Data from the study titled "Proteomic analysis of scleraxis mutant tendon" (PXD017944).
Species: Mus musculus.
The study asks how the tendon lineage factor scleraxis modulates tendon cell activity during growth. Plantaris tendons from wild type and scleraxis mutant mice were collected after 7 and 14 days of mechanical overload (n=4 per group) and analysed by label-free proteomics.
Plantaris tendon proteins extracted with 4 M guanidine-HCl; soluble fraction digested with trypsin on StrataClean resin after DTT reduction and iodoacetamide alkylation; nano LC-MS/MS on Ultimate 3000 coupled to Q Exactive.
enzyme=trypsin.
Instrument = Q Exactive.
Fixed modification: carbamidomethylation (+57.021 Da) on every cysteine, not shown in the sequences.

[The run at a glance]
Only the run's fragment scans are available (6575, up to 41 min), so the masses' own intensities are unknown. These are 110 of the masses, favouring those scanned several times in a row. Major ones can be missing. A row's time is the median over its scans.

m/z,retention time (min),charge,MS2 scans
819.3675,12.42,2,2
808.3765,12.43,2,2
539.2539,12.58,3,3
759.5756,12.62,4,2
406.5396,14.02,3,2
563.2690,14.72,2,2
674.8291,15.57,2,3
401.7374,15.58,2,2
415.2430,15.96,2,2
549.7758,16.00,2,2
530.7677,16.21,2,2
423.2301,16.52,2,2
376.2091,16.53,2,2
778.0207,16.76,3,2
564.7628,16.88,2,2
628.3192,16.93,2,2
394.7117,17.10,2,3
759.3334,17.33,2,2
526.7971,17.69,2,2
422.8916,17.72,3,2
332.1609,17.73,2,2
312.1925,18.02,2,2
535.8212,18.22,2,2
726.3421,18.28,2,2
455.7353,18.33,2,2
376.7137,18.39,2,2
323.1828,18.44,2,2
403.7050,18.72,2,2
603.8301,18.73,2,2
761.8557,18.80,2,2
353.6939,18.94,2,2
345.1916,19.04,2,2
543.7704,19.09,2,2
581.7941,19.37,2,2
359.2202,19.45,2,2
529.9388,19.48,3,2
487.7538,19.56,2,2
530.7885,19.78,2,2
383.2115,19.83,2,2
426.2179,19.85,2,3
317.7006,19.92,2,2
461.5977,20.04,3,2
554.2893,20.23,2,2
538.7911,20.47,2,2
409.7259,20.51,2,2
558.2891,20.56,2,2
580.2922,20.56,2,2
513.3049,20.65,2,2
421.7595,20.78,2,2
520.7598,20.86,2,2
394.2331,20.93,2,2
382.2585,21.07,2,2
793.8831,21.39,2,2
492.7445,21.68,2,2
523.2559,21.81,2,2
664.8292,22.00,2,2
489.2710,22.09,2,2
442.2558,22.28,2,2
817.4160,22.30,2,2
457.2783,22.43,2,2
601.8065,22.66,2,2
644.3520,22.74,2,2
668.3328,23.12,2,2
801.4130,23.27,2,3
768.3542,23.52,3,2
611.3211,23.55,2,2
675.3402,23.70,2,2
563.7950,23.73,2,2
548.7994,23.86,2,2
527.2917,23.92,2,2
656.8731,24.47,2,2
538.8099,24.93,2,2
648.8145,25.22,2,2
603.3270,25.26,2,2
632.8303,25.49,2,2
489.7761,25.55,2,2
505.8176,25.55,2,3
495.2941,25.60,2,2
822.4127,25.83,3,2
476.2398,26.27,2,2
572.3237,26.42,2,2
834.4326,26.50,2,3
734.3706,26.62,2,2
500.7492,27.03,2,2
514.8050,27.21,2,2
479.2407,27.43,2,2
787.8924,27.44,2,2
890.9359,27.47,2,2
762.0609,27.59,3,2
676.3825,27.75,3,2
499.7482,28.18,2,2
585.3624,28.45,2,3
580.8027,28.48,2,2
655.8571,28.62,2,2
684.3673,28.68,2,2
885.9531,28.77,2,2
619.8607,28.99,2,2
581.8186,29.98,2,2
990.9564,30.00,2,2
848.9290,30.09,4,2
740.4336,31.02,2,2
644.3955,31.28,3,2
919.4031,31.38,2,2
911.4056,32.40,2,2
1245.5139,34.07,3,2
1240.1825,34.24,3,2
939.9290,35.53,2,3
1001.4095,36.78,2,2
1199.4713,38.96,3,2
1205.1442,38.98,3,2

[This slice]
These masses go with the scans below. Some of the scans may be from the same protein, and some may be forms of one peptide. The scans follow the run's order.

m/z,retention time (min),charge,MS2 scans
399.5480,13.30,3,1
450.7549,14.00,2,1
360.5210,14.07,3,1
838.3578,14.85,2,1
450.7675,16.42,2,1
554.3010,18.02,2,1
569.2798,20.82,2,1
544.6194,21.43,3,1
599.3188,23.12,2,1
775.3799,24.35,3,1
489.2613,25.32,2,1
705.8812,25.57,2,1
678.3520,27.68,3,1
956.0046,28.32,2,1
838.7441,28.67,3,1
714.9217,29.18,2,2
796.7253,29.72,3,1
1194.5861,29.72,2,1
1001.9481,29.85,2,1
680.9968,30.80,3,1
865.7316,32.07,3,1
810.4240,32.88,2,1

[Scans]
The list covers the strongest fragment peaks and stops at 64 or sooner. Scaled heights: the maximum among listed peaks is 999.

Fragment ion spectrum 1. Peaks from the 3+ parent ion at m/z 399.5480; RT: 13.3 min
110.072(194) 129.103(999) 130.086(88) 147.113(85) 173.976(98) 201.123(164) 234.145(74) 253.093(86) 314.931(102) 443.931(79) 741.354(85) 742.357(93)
Fragment annotation: b2 2+ = 129.10 | y1-NH3 = 130.09 | y1 = 147.11
Plausible peptides: {"KKFVSWNCK": "90%"}
From: Monocarboxylate transporter 5 (Slc16a4, Q8R0M8)

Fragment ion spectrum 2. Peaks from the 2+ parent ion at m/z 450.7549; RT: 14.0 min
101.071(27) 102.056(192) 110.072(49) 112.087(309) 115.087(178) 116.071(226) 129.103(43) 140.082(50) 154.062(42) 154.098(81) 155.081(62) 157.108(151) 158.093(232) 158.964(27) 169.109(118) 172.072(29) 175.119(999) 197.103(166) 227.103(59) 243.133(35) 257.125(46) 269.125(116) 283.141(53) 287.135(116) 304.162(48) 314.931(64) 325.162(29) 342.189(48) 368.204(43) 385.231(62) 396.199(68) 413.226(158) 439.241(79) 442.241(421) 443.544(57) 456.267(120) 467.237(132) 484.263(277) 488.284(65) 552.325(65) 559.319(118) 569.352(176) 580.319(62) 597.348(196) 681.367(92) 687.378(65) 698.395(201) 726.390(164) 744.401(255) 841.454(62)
Fragment annotation: y1 = 175.12 | prec-NH3 2+ = 442.24 | immonium R-NH3 = 112.09 | b5 = 484.26 | y7 = 744.40 | y1-NH3 = 158.09 | a7 = 698.40 | b6 = 597.35 | immonium E = 102.06 | a6 = 569.35 | b2-NH3 = 197.10 | b7 = 726.39 | b4 = 413.23 | y1-H2O = 157.11 | b5-NH3 = 467.24 | a5 = 456.27 | y5 = 559.32 | y2-NH3 = 287.14 | b4-NH3 = 396.20 | y6 = 687.38 | y4 = 488.28 | b6-NH3 = 580.32 | a4 = 385.23 | y2 = 304.16 | b3 = 342.19 | internal GQA = 257.13 | internal LE = 243.13 | b3-NH3 = 325.16 | immonium Q = 101.07
Plausible peptides: {"RGQAALER": "99%"}
From: Large ribosomal subunit protein uL13 (Rpl13a, P19253)

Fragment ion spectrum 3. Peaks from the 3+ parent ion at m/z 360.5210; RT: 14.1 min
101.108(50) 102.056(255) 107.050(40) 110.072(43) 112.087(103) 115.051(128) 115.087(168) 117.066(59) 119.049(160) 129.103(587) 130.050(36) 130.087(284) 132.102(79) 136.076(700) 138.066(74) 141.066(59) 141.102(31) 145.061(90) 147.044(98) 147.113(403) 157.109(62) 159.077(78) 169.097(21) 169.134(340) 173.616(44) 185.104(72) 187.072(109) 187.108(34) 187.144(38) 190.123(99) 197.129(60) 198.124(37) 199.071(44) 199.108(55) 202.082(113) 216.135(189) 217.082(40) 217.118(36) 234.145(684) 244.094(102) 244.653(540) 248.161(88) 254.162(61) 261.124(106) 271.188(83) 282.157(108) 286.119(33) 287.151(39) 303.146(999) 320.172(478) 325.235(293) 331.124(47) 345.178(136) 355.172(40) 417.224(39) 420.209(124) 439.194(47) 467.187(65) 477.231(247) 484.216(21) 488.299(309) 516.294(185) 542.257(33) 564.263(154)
Fragment annotation: b2-NH3 = 303.15 | immonium Y = 136.08 | y2 = 234.15 | y1-H2O = 129.10 | b2 = 320.17 | y1 = 147.11 | internal PV-CO = 169.13 | a4 = 488.30 | y1-NH3 = 130.09 | immonium E = 102.06 | y5 = 477.23 | y2-H2O = 216.14 | b4 = 516.29 | y6 = 564.26 | y3-H2O = 345.18 | internal GG = 115.05 | y4 = 420.21 | internal SGG = 202.08 | internal GE = 187.07 | immonium R-NH3 = 112.09 | internal GGE = 244.09 | internal SG = 145.06 | internal GE-CO = 159.08 | internal RP = 254.16 | internal PV = 197.13 | internal SG-CO = 117.07 | immonium K = 101.11 | internal SGGE = 331.12 | internal ES-H2O = 199.07 | internal ES = 217.08 | b3 = 417.22 | y2-NH3 = 217.12 | internal VS = 187.11 | internal VS-H2O = 169.10
Plausible peptides: {"YRPVSGGESK": "99%"}
From: Collagen alpha-1(XII) chain (Col12a1, Q60847)

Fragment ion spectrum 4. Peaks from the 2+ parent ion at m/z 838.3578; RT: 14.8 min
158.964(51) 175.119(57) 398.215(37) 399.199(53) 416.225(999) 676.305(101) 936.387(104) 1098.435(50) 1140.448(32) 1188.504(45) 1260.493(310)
Fragment annotation: b4 = 416.23 | y10 = 1260.49 | b8-NH3 = 936.39 | b4-NH3 = 399.20 | b4-H2O = 398.22
Plausible peptides: {"STRACTFENEDSMK": "60%"}
From: MAGUK p55 subfamily member 4 (Mpp4, K3W4N9), if the peptide is right

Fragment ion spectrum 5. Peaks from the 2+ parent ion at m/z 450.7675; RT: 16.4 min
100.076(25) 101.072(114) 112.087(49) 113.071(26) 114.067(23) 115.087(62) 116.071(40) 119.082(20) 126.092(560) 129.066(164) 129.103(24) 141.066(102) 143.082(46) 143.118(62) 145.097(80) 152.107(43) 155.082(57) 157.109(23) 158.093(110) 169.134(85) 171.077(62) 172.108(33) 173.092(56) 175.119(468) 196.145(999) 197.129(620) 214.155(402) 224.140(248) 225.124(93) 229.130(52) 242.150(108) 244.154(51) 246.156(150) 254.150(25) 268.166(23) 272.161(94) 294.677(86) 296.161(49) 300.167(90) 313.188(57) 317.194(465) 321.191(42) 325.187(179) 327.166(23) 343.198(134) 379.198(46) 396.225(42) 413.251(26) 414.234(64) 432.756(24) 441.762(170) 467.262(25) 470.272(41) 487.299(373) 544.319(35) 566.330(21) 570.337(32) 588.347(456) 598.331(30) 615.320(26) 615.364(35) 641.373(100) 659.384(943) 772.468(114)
Fragment annotation: y6 = 659.38 | y1 = 175.12 | a2 = 214.16 | y4 = 487.30 | b2-H2O = 224.14 | b3-H2O = 325.19 | prec-H2O 2+ = 441.76 | b3 = 343.20 | y7 = 772.47 | a1 = 101.07 | y1-NH3 = 158.09 | b2 = 242.15 | y6-H2O = 641.37 | b2-NH3 = 225.12 | internal TA-CO = 145.10 | b4 = 414.23 | internal PSK = 313.19 | internal TA-H2O = 155.08 | internal TA = 173.09 | y4 2+ = 244.15 | immonium R-NH3 = 112.09 | y6-H2O 2+ = 321.19 | b4-H2O = 396.23 | y4-NH3 = 470.27 | y1-H2O = 157.11
Plausible peptides: {"QITAPSKR": "75%"}

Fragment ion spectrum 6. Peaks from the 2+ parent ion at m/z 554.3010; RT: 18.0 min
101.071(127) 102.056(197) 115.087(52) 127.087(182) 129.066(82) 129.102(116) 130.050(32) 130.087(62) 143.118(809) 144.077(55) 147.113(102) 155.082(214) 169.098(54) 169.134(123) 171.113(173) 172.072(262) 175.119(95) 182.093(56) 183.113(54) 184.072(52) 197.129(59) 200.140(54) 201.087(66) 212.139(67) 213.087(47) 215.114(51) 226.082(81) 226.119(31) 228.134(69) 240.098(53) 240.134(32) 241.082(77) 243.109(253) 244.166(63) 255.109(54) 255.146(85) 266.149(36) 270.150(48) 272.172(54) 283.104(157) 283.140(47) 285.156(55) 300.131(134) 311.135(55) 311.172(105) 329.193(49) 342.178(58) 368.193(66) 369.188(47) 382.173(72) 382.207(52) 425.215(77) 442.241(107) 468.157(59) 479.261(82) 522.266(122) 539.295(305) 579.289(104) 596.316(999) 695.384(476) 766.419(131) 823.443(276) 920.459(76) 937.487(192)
Fragment annotation: y6 = 596.32 | a2 = 143.12 | y7 = 695.38 | y5 = 539.30 | y9 = 823.44 | internal NG = 172.07 | internal NGA = 243.11 | internal GP = 155.08 | y10 = 937.49 | internal GP-CO = 127.09 | b2 = 171.11 | y8 = 766.42 | internal GA-CO = 101.07 | y5-NH3 = 522.27 | y4 = 442.24 | y6-NH3 = 579.29 | y1 = 175.12 | y2-NH3 = 255.15 | internal GA = 129.07 | y4-NH3 = 425.22 | y10-NH3 = 920.46 | internal IN = 228.13 | b4 = 342.18 | internal NG-CO = 144.08 | b3 = 285.16 | internal IN-CO = 200.14 | y2 = 272.17 | y3 = 329.19
Plausible peptides: {"GINGAVGPP[Oxidation]GPR": "75%"}
From: Collagen alpha-1(XII) chain (Col12a1, Q60847), if the peptide is right

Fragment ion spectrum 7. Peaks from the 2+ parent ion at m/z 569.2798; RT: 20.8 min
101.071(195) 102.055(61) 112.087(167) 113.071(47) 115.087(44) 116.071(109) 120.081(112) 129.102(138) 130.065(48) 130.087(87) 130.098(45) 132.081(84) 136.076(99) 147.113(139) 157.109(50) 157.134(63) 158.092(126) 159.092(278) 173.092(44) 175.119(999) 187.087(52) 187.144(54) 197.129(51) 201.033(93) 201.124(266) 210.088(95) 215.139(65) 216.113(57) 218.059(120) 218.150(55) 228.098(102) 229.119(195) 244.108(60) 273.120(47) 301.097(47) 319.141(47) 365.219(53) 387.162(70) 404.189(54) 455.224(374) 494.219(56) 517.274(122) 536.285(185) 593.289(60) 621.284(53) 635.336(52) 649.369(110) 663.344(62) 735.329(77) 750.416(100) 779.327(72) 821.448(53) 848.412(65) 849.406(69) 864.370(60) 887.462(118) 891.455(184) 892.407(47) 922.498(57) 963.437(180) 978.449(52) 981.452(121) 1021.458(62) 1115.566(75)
Fragment annotation: y1 = 175.12 | y7 2+ = 455.22 | a2 = 201.12 | immonium Q = 101.07 | b2 = 229.12 | b8 = 963.44 | immonium R-NH3 = 112.09 | y1-NH3 = 158.09 | y4 = 517.27 | y6-NH3 = 779.33 | y3-NH3 = 387.16 | b7 = 848.41 | y8-NH3 = 1021.46 | immonium E = 102.06 | a5 = 593.29 | y3 = 404.19 | b5 = 621.28 | y1-H2O = 157.11 | y2-NH3 = 273.12 | y7-NH3 = 892.41
Plausible peptides: {"VELQELNDR + a sodium ion in place of a proton (+21.982 Da) (site open)": "90%"}
From: Vimentin (Vim, P20152) (or a close relative)

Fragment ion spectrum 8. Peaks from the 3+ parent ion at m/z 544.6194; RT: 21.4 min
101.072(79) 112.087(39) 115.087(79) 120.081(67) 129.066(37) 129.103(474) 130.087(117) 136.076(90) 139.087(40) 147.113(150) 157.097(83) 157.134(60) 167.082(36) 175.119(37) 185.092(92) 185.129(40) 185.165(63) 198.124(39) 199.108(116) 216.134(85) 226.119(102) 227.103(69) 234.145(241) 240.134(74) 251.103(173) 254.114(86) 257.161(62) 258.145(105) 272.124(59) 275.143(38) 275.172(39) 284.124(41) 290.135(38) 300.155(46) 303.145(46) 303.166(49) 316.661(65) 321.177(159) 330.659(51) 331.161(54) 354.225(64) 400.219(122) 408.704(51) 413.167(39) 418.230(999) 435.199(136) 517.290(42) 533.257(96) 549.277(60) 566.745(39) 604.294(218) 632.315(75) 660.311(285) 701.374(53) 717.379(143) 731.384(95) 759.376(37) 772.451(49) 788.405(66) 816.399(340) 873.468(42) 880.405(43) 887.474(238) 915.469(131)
Fragment annotation: y4 = 418.23 | y1-H2O = 129.10 | b7 = 816.40 | b5 = 660.31 | y2 = 234.15 | a8 = 887.47 | y6 = 604.29 | a2 = 251.10 | y3 = 321.18 | y1 = 147.11 | y7 = 717.38 | b3 = 435.20 | b8 = 915.47 | y4-H2O = 400.22 | y1-NH3 = 130.09 | internal PQ = 226.12 | y5 = 533.26 | a6 = 731.38 | internal PS = 185.09 | immonium Y = 136.08 | internal PSS-H2O = 254.11 | y2-H2O = 216.13 | internal VG = 157.10 | immonium Q = 101.07 | a5 = 632.32 | a7 = 788.41 | internal IA-CO = 157.13 | internal PSS = 272.12 | b7 2+ = 408.70 | b5 2+ = 330.66 | y3-H2O = 303.17 | internal IAD = 300.16 | y9 = 873.47 | internal ADP = 284.12 | internal IA = 185.13 | internal PQ-CO = 198.12 | immonium R-NH3 = 112.09 | b6 = 759.38 | internal PS-H2O = 167.08
Plausible peptides: {"DYRPQVGVIADPSSK": "99%"}
From: Collagen alpha-1(XII) chain (Col12a1, Q60847)

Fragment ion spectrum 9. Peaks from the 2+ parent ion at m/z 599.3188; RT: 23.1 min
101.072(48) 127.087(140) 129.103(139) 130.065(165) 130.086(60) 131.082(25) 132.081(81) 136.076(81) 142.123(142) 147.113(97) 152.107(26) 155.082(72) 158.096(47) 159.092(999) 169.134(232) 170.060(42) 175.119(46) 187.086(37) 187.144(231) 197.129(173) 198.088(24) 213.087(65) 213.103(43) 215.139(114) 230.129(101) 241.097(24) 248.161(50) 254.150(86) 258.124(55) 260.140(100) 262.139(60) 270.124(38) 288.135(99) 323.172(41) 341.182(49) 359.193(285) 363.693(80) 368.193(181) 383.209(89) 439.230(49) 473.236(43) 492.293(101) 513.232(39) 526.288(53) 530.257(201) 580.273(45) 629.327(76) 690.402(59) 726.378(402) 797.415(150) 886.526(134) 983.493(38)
Fragment annotation: immonium W = 159.09 | y7 = 726.38 | y3 = 359.19 | a2 = 187.14 | y5 = 530.26 | internal PVGN = 368.19 | b2-H2O = 197.13 | y8 = 797.42 | y1-H2O = 129.10 | b2 = 215.14 | internal WA-CO = 230.13 | internal TW-CO = 260.14 | internal TW = 288.14 | y1 = 147.11 | b3-H2O = 383.21 | internal PVG = 254.15 | y7 2+ = 363.69 | y6 = 629.33 | internal PD = 213.09 | y1-NH3 = 130.09 | y2 = 262.14 | internal WA = 258.12 | y3-H2O = 341.18 | internal PVGNPD = 580.27 | y4 = 473.24 | y5-NH3 = 513.23 | y9 = 983.49 | internal TW-H2O = 270.12
Plausible peptides: {"ITWAPVGNPDK": "99%"}
From: Collagen alpha-1(XII) chain (Col12a1, Q60847)

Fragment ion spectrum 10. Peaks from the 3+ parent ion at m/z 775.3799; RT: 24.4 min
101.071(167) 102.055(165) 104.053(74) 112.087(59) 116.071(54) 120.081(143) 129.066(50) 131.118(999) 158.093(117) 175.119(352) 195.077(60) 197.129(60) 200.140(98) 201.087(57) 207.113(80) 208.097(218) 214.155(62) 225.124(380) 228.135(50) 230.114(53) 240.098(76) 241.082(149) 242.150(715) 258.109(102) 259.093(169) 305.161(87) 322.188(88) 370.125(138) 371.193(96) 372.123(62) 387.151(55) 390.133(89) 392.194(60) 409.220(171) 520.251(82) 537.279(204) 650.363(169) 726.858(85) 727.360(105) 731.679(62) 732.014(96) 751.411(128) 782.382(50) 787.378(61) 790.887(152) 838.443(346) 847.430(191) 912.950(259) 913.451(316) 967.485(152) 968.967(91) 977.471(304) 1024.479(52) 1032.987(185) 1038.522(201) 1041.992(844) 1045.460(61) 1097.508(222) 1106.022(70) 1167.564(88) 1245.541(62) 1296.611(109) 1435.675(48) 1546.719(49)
Fragment annotation: y17 2+ = 1041.99 | b2 = 242.15 | b2-NH3 = 225.12 | y1 = 175.12 | y7 = 838.44 | y15 2+ 13C = 913.45 | y16 2+ = 977.47 | y15 2+ = 912.95 | y18-NH3 2+ = 1097.51 | y4 = 537.28 | y9 = 1038.52 | y14 2+ = 847.43 | y17-H2O 2+ = 1032.99 | y3 = 409.22 | internal EE = 259.09 | y5 = 650.36 | immonium Q = 101.07 | immonium E = 102.06 | y8 = 967.49 | y13 2+ = 790.89 | internal EE-H2O = 241.08 | immonium F = 120.08 | y6 = 751.41 | y1-NH3 = 158.09 | y11 = 1296.61 | y12 2+ 13C = 727.36 | internal QE = 258.11 | b3 = 371.19 | y16-NH3 2+ = 968.97 | internal EEM = 390.13 | y2 = 322.19 | y10 = 1167.56 | y2-NH3 = 305.16 | y12 2+ = 726.86 | y4-NH3 = 520.25 | internal QE-H2O = 240.10 | immonium M = 104.05 | y18 2+ = 1106.02 | a2 = 214.16 | internal EEM-H2O = 372.12 | y3-NH3 = 392.19 | immonium R-NH3 = 112.09 | internal EA = 201.09 | internal QEE = 387.15 | internal QE-CO = 230.11 | y12-NH3 = 1435.68
Plausible peptides: {"LQEEMLQREEAESTLQSFR": "99%"}
From: Vimentin (Vim, P20152)

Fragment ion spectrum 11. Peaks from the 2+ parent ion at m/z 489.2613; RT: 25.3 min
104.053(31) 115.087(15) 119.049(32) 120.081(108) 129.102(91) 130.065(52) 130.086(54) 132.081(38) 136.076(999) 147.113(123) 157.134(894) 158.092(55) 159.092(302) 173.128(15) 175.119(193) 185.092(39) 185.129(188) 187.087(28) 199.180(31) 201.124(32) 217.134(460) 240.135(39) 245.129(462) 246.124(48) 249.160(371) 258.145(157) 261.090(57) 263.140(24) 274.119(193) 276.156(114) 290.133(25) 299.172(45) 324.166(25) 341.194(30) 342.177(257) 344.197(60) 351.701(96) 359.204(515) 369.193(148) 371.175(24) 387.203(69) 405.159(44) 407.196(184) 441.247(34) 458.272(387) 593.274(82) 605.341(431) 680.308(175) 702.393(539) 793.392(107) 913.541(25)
Fragment annotation: a2 = 157.13 | immonium W = 159.09 | b2 = 185.13 | y3 = 407.20 | y5 = 680.31 | y2-H2O = 258.15 | internal ISW-H2O = 369.19 | y1 = 147.11 | y2 = 276.16 | y6 = 793.39 | y1-H2O = 129.10 | y4 = 593.27 | internal ISW = 387.20 | y1-NH3 = 130.09 | internal SWM = 405.16 | immonium M = 104.05
Plausible peptides: {"AIISWMEK": "99%"}
From: Adipocyte enhancer-binding protein 1 (Aebp1, Q640N1)
Probably co-isolated: YLPFVPSR [z=2] - y1 = 175.12 | y3 = 359.20 | y4 = 458.27 | y5 = 605.34 | y6 = 702.39

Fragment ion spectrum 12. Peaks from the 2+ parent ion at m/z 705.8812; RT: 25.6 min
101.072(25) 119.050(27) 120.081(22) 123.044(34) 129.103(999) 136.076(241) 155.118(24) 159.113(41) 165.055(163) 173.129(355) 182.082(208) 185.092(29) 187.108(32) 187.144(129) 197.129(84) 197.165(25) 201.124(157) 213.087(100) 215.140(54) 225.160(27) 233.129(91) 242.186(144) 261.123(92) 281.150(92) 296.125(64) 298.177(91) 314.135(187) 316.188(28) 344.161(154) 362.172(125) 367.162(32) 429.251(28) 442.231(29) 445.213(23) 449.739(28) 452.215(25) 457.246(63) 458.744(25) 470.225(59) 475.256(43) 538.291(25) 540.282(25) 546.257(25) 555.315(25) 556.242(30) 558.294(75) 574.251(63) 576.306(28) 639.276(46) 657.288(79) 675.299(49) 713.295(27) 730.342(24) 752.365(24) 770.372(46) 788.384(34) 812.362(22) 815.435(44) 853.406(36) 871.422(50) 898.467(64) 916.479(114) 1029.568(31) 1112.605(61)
Fragment annotation: immonium Y = 136.08 | y1 = 182.08 | internal PDT = 314.14 | internal TPY-H2O = 344.16 | b2 = 242.19 | internal TPY = 362.17 | b8 = 916.48 | y2 = 281.15 | internal TIT-H2O = 298.18 | internal PDT-H2O = 296.13 | b8-H2O = 898.47 | internal PDTPY = 574.25 | b10-H2O = 1112.61 | internal PDTPYT = 675.30 | b7 = 815.44 | internal PYTI = 475.26 | b9 = 1029.57 | internal KPDT = 442.23 | b8-H2O 2+ = 449.74 | internal TIT = 316.19 | internal PYTIT = 576.31 | b2-NH3 = 225.16 | b5 = 555.32 | b5-NH3 = 538.29 | b8 2+ = 458.74
Plausible peptides: {"LKPDTPYTITVY": "99%"}
From: Collagen alpha-1(XII) chain (Col12a1, Q60847)

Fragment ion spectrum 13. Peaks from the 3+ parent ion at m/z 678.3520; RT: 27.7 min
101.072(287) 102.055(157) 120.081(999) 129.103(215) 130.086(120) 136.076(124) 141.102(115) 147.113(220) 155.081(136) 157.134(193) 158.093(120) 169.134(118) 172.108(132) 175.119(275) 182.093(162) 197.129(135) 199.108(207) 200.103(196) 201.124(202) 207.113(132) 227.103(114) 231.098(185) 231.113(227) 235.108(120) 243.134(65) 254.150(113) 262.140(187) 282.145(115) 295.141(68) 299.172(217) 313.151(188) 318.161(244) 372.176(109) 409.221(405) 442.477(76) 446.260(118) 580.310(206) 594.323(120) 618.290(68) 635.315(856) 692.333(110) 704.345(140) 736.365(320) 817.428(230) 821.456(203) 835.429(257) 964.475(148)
Fragment annotation: immonium F = 120.08 | y5 = 635.32 | y3 = 409.22 | y6 = 736.37 | immonium Q = 101.07 | y1 = 175.12 | y7 = 835.43 | y5 2+ = 318.16 | y7-H2O = 817.43 | internal PT = 199.11 | b6 = 580.31 | b8 = 821.46 | internal VT = 201.12 | internal PTN = 313.15 | internal TE = 231.10 | immonium E = 102.06 | y8 = 964.48 | b2 = 197.13 | internal SF-CO = 207.11 | internal SF = 235.11 | y1-NH3 = 158.09 | internal PAPTNL = 594.32 | a2 = 169.13 | internal PE = 227.10 | y5-NH3 = 618.29 | internal PTN-H2O = 295.14
Plausible peptides: {"VPAPTNLQFTEVTPESFR": "99%"}
From: Collagen alpha-1(XII) chain (Col12a1, Q60847)

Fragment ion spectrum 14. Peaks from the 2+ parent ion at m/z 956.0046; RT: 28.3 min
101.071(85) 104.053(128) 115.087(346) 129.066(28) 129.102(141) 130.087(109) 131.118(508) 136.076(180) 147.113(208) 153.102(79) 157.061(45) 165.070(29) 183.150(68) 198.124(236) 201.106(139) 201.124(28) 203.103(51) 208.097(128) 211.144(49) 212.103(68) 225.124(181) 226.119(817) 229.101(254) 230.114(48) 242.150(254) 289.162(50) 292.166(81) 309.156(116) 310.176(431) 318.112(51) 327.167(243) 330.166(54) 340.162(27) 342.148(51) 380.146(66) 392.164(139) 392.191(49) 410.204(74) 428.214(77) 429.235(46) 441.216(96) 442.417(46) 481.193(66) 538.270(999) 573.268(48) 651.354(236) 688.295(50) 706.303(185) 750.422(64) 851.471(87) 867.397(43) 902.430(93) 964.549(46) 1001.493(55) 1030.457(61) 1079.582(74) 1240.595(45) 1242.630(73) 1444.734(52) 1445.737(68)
Fragment annotation: y4 = 538.27 | y2 = 310.18 | b2 = 242.15 | internal PQT = 327.17 | y5 = 651.35 | y1 = 147.11 | internal PQTTYD = 706.30 | b2-NH3 = 225.12 | immonium Y = 136.08 | y1-H2O = 129.10 | internal PMY = 392.16 | immonium M = 104.05 | internal PQT-H2O = 309.16 | y1-NH3 = 130.09 | y3 = 441.22 | y7 = 851.47 | immonium Q = 101.07 | y2-H2O = 292.17 | internal PQTT = 428.21 | y9 = 1079.58 | y12 13C = 1445.74 | internal TYD = 380.15 | internal TTYD = 481.19 | y6 = 750.42 | internal DIT = 330.17 | y12 = 1444.73 | y8 = 964.55 | internal DITV = 429.24
Plausible peptides: {"LQPQTTYDITVLPMYK": "99%"}
From: Collagen alpha-1(XII) chain (Col12a1, Q60847)

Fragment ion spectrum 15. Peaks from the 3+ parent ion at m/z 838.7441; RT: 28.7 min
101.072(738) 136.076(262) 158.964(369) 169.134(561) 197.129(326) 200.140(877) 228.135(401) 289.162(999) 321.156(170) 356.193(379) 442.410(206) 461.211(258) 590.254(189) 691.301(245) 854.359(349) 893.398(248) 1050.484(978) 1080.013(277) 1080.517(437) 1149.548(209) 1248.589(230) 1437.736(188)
Fragment annotation: y3 = 289.16 | y10 = 1050.48 | a2 = 200.14 | immonium Q = 101.07 | internal VP-CO = 169.13 | y20 2+ 13C = 1080.52 | b2 = 228.14 | b3 = 356.19 | y8 = 854.36 | internal VP = 197.13 | y20 2+ = 1080.01 | immonium Y = 136.08 | y5 = 461.21 | b6 = 691.30 | b11-H2O = 1248.59 | y11 = 1149.55 | b5 = 590.25
Plausible peptides: {"NLQPDTPYTITVVPVYTEGDGGR, carrying a sodium ion in place of a proton (+21.982 Da) at an undetermined site": "40%"}
From: Collagen alpha-1(XII) chain (Col12a1, Q60847), if the peptide is right

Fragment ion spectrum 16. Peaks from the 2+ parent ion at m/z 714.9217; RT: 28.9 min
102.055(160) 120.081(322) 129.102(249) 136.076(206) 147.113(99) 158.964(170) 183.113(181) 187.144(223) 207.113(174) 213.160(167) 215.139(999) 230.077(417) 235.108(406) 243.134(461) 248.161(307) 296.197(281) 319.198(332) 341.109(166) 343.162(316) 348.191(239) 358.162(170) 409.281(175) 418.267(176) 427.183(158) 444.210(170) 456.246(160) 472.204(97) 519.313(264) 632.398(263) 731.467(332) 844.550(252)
Fragment annotation: a2 = 215.14 | b2 = 243.13 | internal DN = 230.08 | y3 = 319.20 | y7 = 731.47 | internal DNL = 343.16 | y2 = 248.16 | y5 = 519.31 | y6 = 632.40 | y8 = 844.55 | y1-H2O = 129.10 | y4 = 418.27 | b3 = 358.16 | a4 = 444.21 | internal LV = 213.16 | immonium E = 102.06 | internal DNLL = 456.25 | y1 = 147.11 | b4 = 472.20
Plausible peptides: {"LEDNLLVLTVATK": "99%"}
From: Procollagen-lysine,2-oxoglutarate 5-dioxygenase 1 (Plod1, Q9R0E2)

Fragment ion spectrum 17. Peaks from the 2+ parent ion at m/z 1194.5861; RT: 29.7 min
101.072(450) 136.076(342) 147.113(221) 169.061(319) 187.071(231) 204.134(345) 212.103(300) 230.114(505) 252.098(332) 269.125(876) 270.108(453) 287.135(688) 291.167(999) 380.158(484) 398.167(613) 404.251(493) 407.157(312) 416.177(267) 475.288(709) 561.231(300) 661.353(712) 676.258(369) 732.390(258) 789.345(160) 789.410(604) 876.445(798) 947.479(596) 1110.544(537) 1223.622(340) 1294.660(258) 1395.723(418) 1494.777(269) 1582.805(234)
Fragment annotation: y3 = 291.17 | internal GTQ-H2O = 269.13 | y10 = 876.45 | y7 = 661.35 | y5 = 475.29 | internal GTQ = 287.14 | b4-H2O = 398.17 | y9 = 789.41 | y11 = 947.48 | y12 = 1110.54 | internal TQ = 230.11 | y4 = 404.25 | b3-H2O = 270.11 | immonium Q = 101.07 | y15 = 1395.72 | b6-H2O = 676.26 | y2 = 204.13 | immonium Y = 136.08 | y13 = 1223.62 | b2-H2O = 169.06 | internal QYD = 407.16 | internal TQ-H2O = 212.10 | b5-H2O = 561.23 | y16 = 1494.78 | b4 = 416.18 | y14 = 1294.66 | y8 = 732.39 | b2 = 187.07 | y1 = 147.11 | b7-H2O = 789.35
Plausible peptides: {"EGTQYDLSVTALYASGAGEALSGK": "99%"}
From: Collagen alpha-1(XII) chain (Col12a1, Q60847)

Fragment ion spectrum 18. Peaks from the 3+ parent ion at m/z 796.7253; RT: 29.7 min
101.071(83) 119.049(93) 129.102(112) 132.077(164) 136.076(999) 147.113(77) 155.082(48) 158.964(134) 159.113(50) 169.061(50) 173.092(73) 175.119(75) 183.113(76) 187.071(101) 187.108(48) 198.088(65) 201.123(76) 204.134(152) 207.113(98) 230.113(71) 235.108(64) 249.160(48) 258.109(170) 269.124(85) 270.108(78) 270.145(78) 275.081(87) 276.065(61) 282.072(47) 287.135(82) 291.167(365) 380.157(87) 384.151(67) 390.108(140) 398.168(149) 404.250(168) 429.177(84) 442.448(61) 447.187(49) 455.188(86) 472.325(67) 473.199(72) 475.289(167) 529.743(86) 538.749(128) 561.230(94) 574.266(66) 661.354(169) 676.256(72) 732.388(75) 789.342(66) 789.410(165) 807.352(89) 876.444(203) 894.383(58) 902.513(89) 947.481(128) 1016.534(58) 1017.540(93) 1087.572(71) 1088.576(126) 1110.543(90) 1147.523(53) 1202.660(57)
The same neutral mass as scan 17, at another charge and at about the same time. The peaks in common include scan 17's y4, y5, y7, y8, y9, y10, y11 and y12.
Fragment annotation: immonium Y = 136.08 | y3 = 291.17 | y10 = 876.44 | internal AGE = 258.11 | y7 = 661.35 | y4 = 404.25 | y5 = 475.29 | y9 = 789.41 | y2 = 204.13 | b4-H2O = 398.17 | y11 = 947.48 | y1-H2O = 129.10 | b2 = 187.07 | internal YA-CO = 207.11 | b5-H2O = 561.23 | y12 = 1110.54 | b7 = 807.35 | internal GTQ-H2O = 269.12 | immonium Q = 101.07 | internal GTQ = 287.14 | b3-H2O = 270.11 | y1 = 147.11 | internal LS-H2O = 183.11 | internal LS = 201.12 | y8 = 732.39 | internal TA = 173.09 | b6-H2O = 676.26 | internal TQ = 230.11 | b7-H2O = 789.34 | internal YA = 235.11 | b8 = 894.38 | b11-H2O = 1147.52 | b2-H2O = 169.06 | internal TA-H2O = 155.08 | y2-NH3 = 187.11
Plausible peptides: {"EGTQYDLSVTALYASGAGEALSGK": "99%"}
From: Collagen alpha-1(XII) chain (Col12a1, Q60847)
Probably co-isolated: NCDLADSVQDLLAR [z=2] - y1 = 175.12 | b2 = 275.08 | b3 = 390.11 | y4 = 472.33 | y9 = 1016.53 | y10 = 1087.57

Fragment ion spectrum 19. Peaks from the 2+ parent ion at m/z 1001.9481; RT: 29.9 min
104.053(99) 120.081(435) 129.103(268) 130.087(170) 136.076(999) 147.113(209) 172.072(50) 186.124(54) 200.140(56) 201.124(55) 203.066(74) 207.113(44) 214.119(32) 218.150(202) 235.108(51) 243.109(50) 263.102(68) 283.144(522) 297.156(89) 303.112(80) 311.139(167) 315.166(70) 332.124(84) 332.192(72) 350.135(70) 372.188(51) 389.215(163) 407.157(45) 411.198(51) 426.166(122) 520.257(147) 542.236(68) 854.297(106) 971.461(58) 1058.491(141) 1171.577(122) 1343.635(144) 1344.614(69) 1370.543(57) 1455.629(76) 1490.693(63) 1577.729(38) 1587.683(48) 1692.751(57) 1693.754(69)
Fragment annotation: none made
Plausible peptides: unidentified

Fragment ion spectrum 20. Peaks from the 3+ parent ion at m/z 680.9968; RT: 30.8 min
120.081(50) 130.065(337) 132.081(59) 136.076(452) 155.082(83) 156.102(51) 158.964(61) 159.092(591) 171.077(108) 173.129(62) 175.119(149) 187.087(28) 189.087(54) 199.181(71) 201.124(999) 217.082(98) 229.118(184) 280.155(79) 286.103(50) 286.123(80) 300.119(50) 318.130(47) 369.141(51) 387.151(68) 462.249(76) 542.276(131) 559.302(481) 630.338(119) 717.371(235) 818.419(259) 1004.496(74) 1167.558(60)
Fragment annotation: a2 = 201.12 | immonium W = 159.09 | y5 = 559.30 | immonium Y = 136.08 | y8 = 818.42 | y7 = 717.37 | b2 = 229.12 | y1 = 175.12 | y5-NH3 = 542.28 | y6 = 630.34 | internal TS-H2O = 171.08 | internal TD = 217.08 | internal PG = 155.08 | internal PGM = 286.12 | y5 2+ = 280.16 | y4 = 462.25 | y9 = 1004.50 | y10 = 1167.56 | internal TS = 189.09 | internal TDT-H2O = 300.12 | internal TDT = 318.13
Plausible peptides: {"DITDTSIGAYWTSAPGMVR": "99%"}
From: Collagen alpha-1(XII) chain (Col12a1, Q60847)

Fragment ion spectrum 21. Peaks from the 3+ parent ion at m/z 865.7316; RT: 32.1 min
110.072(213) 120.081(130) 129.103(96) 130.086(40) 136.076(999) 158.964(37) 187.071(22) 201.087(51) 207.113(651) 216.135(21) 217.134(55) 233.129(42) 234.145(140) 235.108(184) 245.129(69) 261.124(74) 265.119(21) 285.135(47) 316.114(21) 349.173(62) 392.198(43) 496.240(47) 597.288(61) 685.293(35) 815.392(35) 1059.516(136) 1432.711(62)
Fragment annotation: immonium Y = 136.08 | a2 = 207.11 | immonium H = 110.07 | b2 = 235.11 | y2 = 234.15 | y9 = 1059.52 | immonium F = 120.08 | y1-H2O = 129.10 | internal PY = 261.12 | internal PF = 245.13 | y3 = 349.17 | y12 = 1432.71 | y5 = 597.29 | internal PF-CO = 217.13 | internal AE = 201.09 | y4 = 496.24 | internal FH = 285.14 | internal PFF = 392.20 | internal PY-CO = 233.13 | y1-NH3 = 130.09 | y7 = 815.39 | internal DA = 187.07 | y2-H2O = 216.14 | internal EDA = 316.11
Plausible peptides: {"AYEDAAEEFHPYIPFFATFDSK": "90%"}
From: Calsequestrin-1 (Casq1, O09165)

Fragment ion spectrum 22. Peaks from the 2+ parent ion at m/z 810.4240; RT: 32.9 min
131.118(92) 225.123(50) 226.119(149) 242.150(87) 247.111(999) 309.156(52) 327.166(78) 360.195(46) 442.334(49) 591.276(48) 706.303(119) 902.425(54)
Against scan 14, the neutral mass is about 291.16 Da lighter. Shared peaks include scan 14's b2. Shifted by that mass: that scan's y4 to 247.11 (y2 here), y5 to 360.20 (y3 here).
Fragment annotation: y2 = 247.11 | internal QP = 226.12 | internal PQTTYD = 706.30 | b2 = 242.15 | internal PQT = 327.17 | internal PQT-H2O = 309.16 | b2-NH3 = 225.12 | internal PQTTY = 591.28 | y3 = 360.20
Plausible peptides: {"LQPQTTYDITVLPM": "60%"}
From: Collagen alpha-1(XII) chain (Col12a1, Q60847), if the peptide is right

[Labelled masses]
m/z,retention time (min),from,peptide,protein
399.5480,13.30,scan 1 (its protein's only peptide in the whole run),KKFVSWNCK,Slc16a4 (rests on one peptide)
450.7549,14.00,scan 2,RGQAALER,Rpl13a
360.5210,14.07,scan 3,YRPVSGGESK,Col12a1
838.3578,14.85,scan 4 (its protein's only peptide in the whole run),STRACTFENEDSMK (uncertain),"Mpp4, if the peptide is right (rests on one peptide)"
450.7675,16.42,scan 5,QITAPSKR (uncertain),-
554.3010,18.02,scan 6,GINGAVGPP[Oxidation]GPR (uncertain),"Col12a1, if the peptide is right"
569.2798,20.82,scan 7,"VELQELNDR and a sodium ion in place of a proton (+21.982 Da), position not fixed by the fragments",Vim (or a close relative)
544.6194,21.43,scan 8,DYRPQVGVIADPSSK,Col12a1
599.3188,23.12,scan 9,ITWAPVGNPDK,Col12a1
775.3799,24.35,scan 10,LQEEMLQREEAESTLQSFR,Vim
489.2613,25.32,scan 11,AIISWMEK,Aebp1
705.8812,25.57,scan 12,LKPDTPYTITVY,Col12a1
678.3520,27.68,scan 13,VPAPTNLQFTEVTPESFR,Col12a1
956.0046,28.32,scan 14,LQPQTTYDITVLPMYK,Col12a1
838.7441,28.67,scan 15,NLQPDTPYTITVVPVYTEGDGGR with a sodium ion in place of a proton (+21.982 Da) (unlocalised) (only a guess),"Col12a1, if the peptide is right"
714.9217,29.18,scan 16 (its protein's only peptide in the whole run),LEDNLLVLTVATK,Plod1 (rests on one peptide)
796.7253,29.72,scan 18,EGTQYDLSVTALYASGAGEALSGK,Col12a1
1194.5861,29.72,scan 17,EGTQYDLSVTALYASGAGEALSGK,Col12a1
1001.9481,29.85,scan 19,no label,-
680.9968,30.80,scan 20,DITDTSIGAYWTSAPGMVR,Col12a1
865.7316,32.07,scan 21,AYEDAAEEFHPYIPFFATFDSK,Casq1
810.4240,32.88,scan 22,LQPQTTYDITVLPM (uncertain),"Col12a1, if the peptide is right"

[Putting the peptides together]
- Scans 3, 8, 9, 12, 13, 14, 17, 18 and 20: 8 peptides of Collagen alpha-1(XII) chain (Col12a1, Q60847). These scans cover residues 757-766, 875-898, 915-933, 1055-1070, 1655-1672, 1687-1697, 1815-1826 and 2605-2619 of its 3120 residues. Scans 6, 15 and 22 may belong here too.
- Scans 7 and 10: 2 peptides of Vimentin (Vim, P20152). These scans cover residues 105-113 and 189-207 of its 466 residues. 1 of the peptides could also come from a close relative.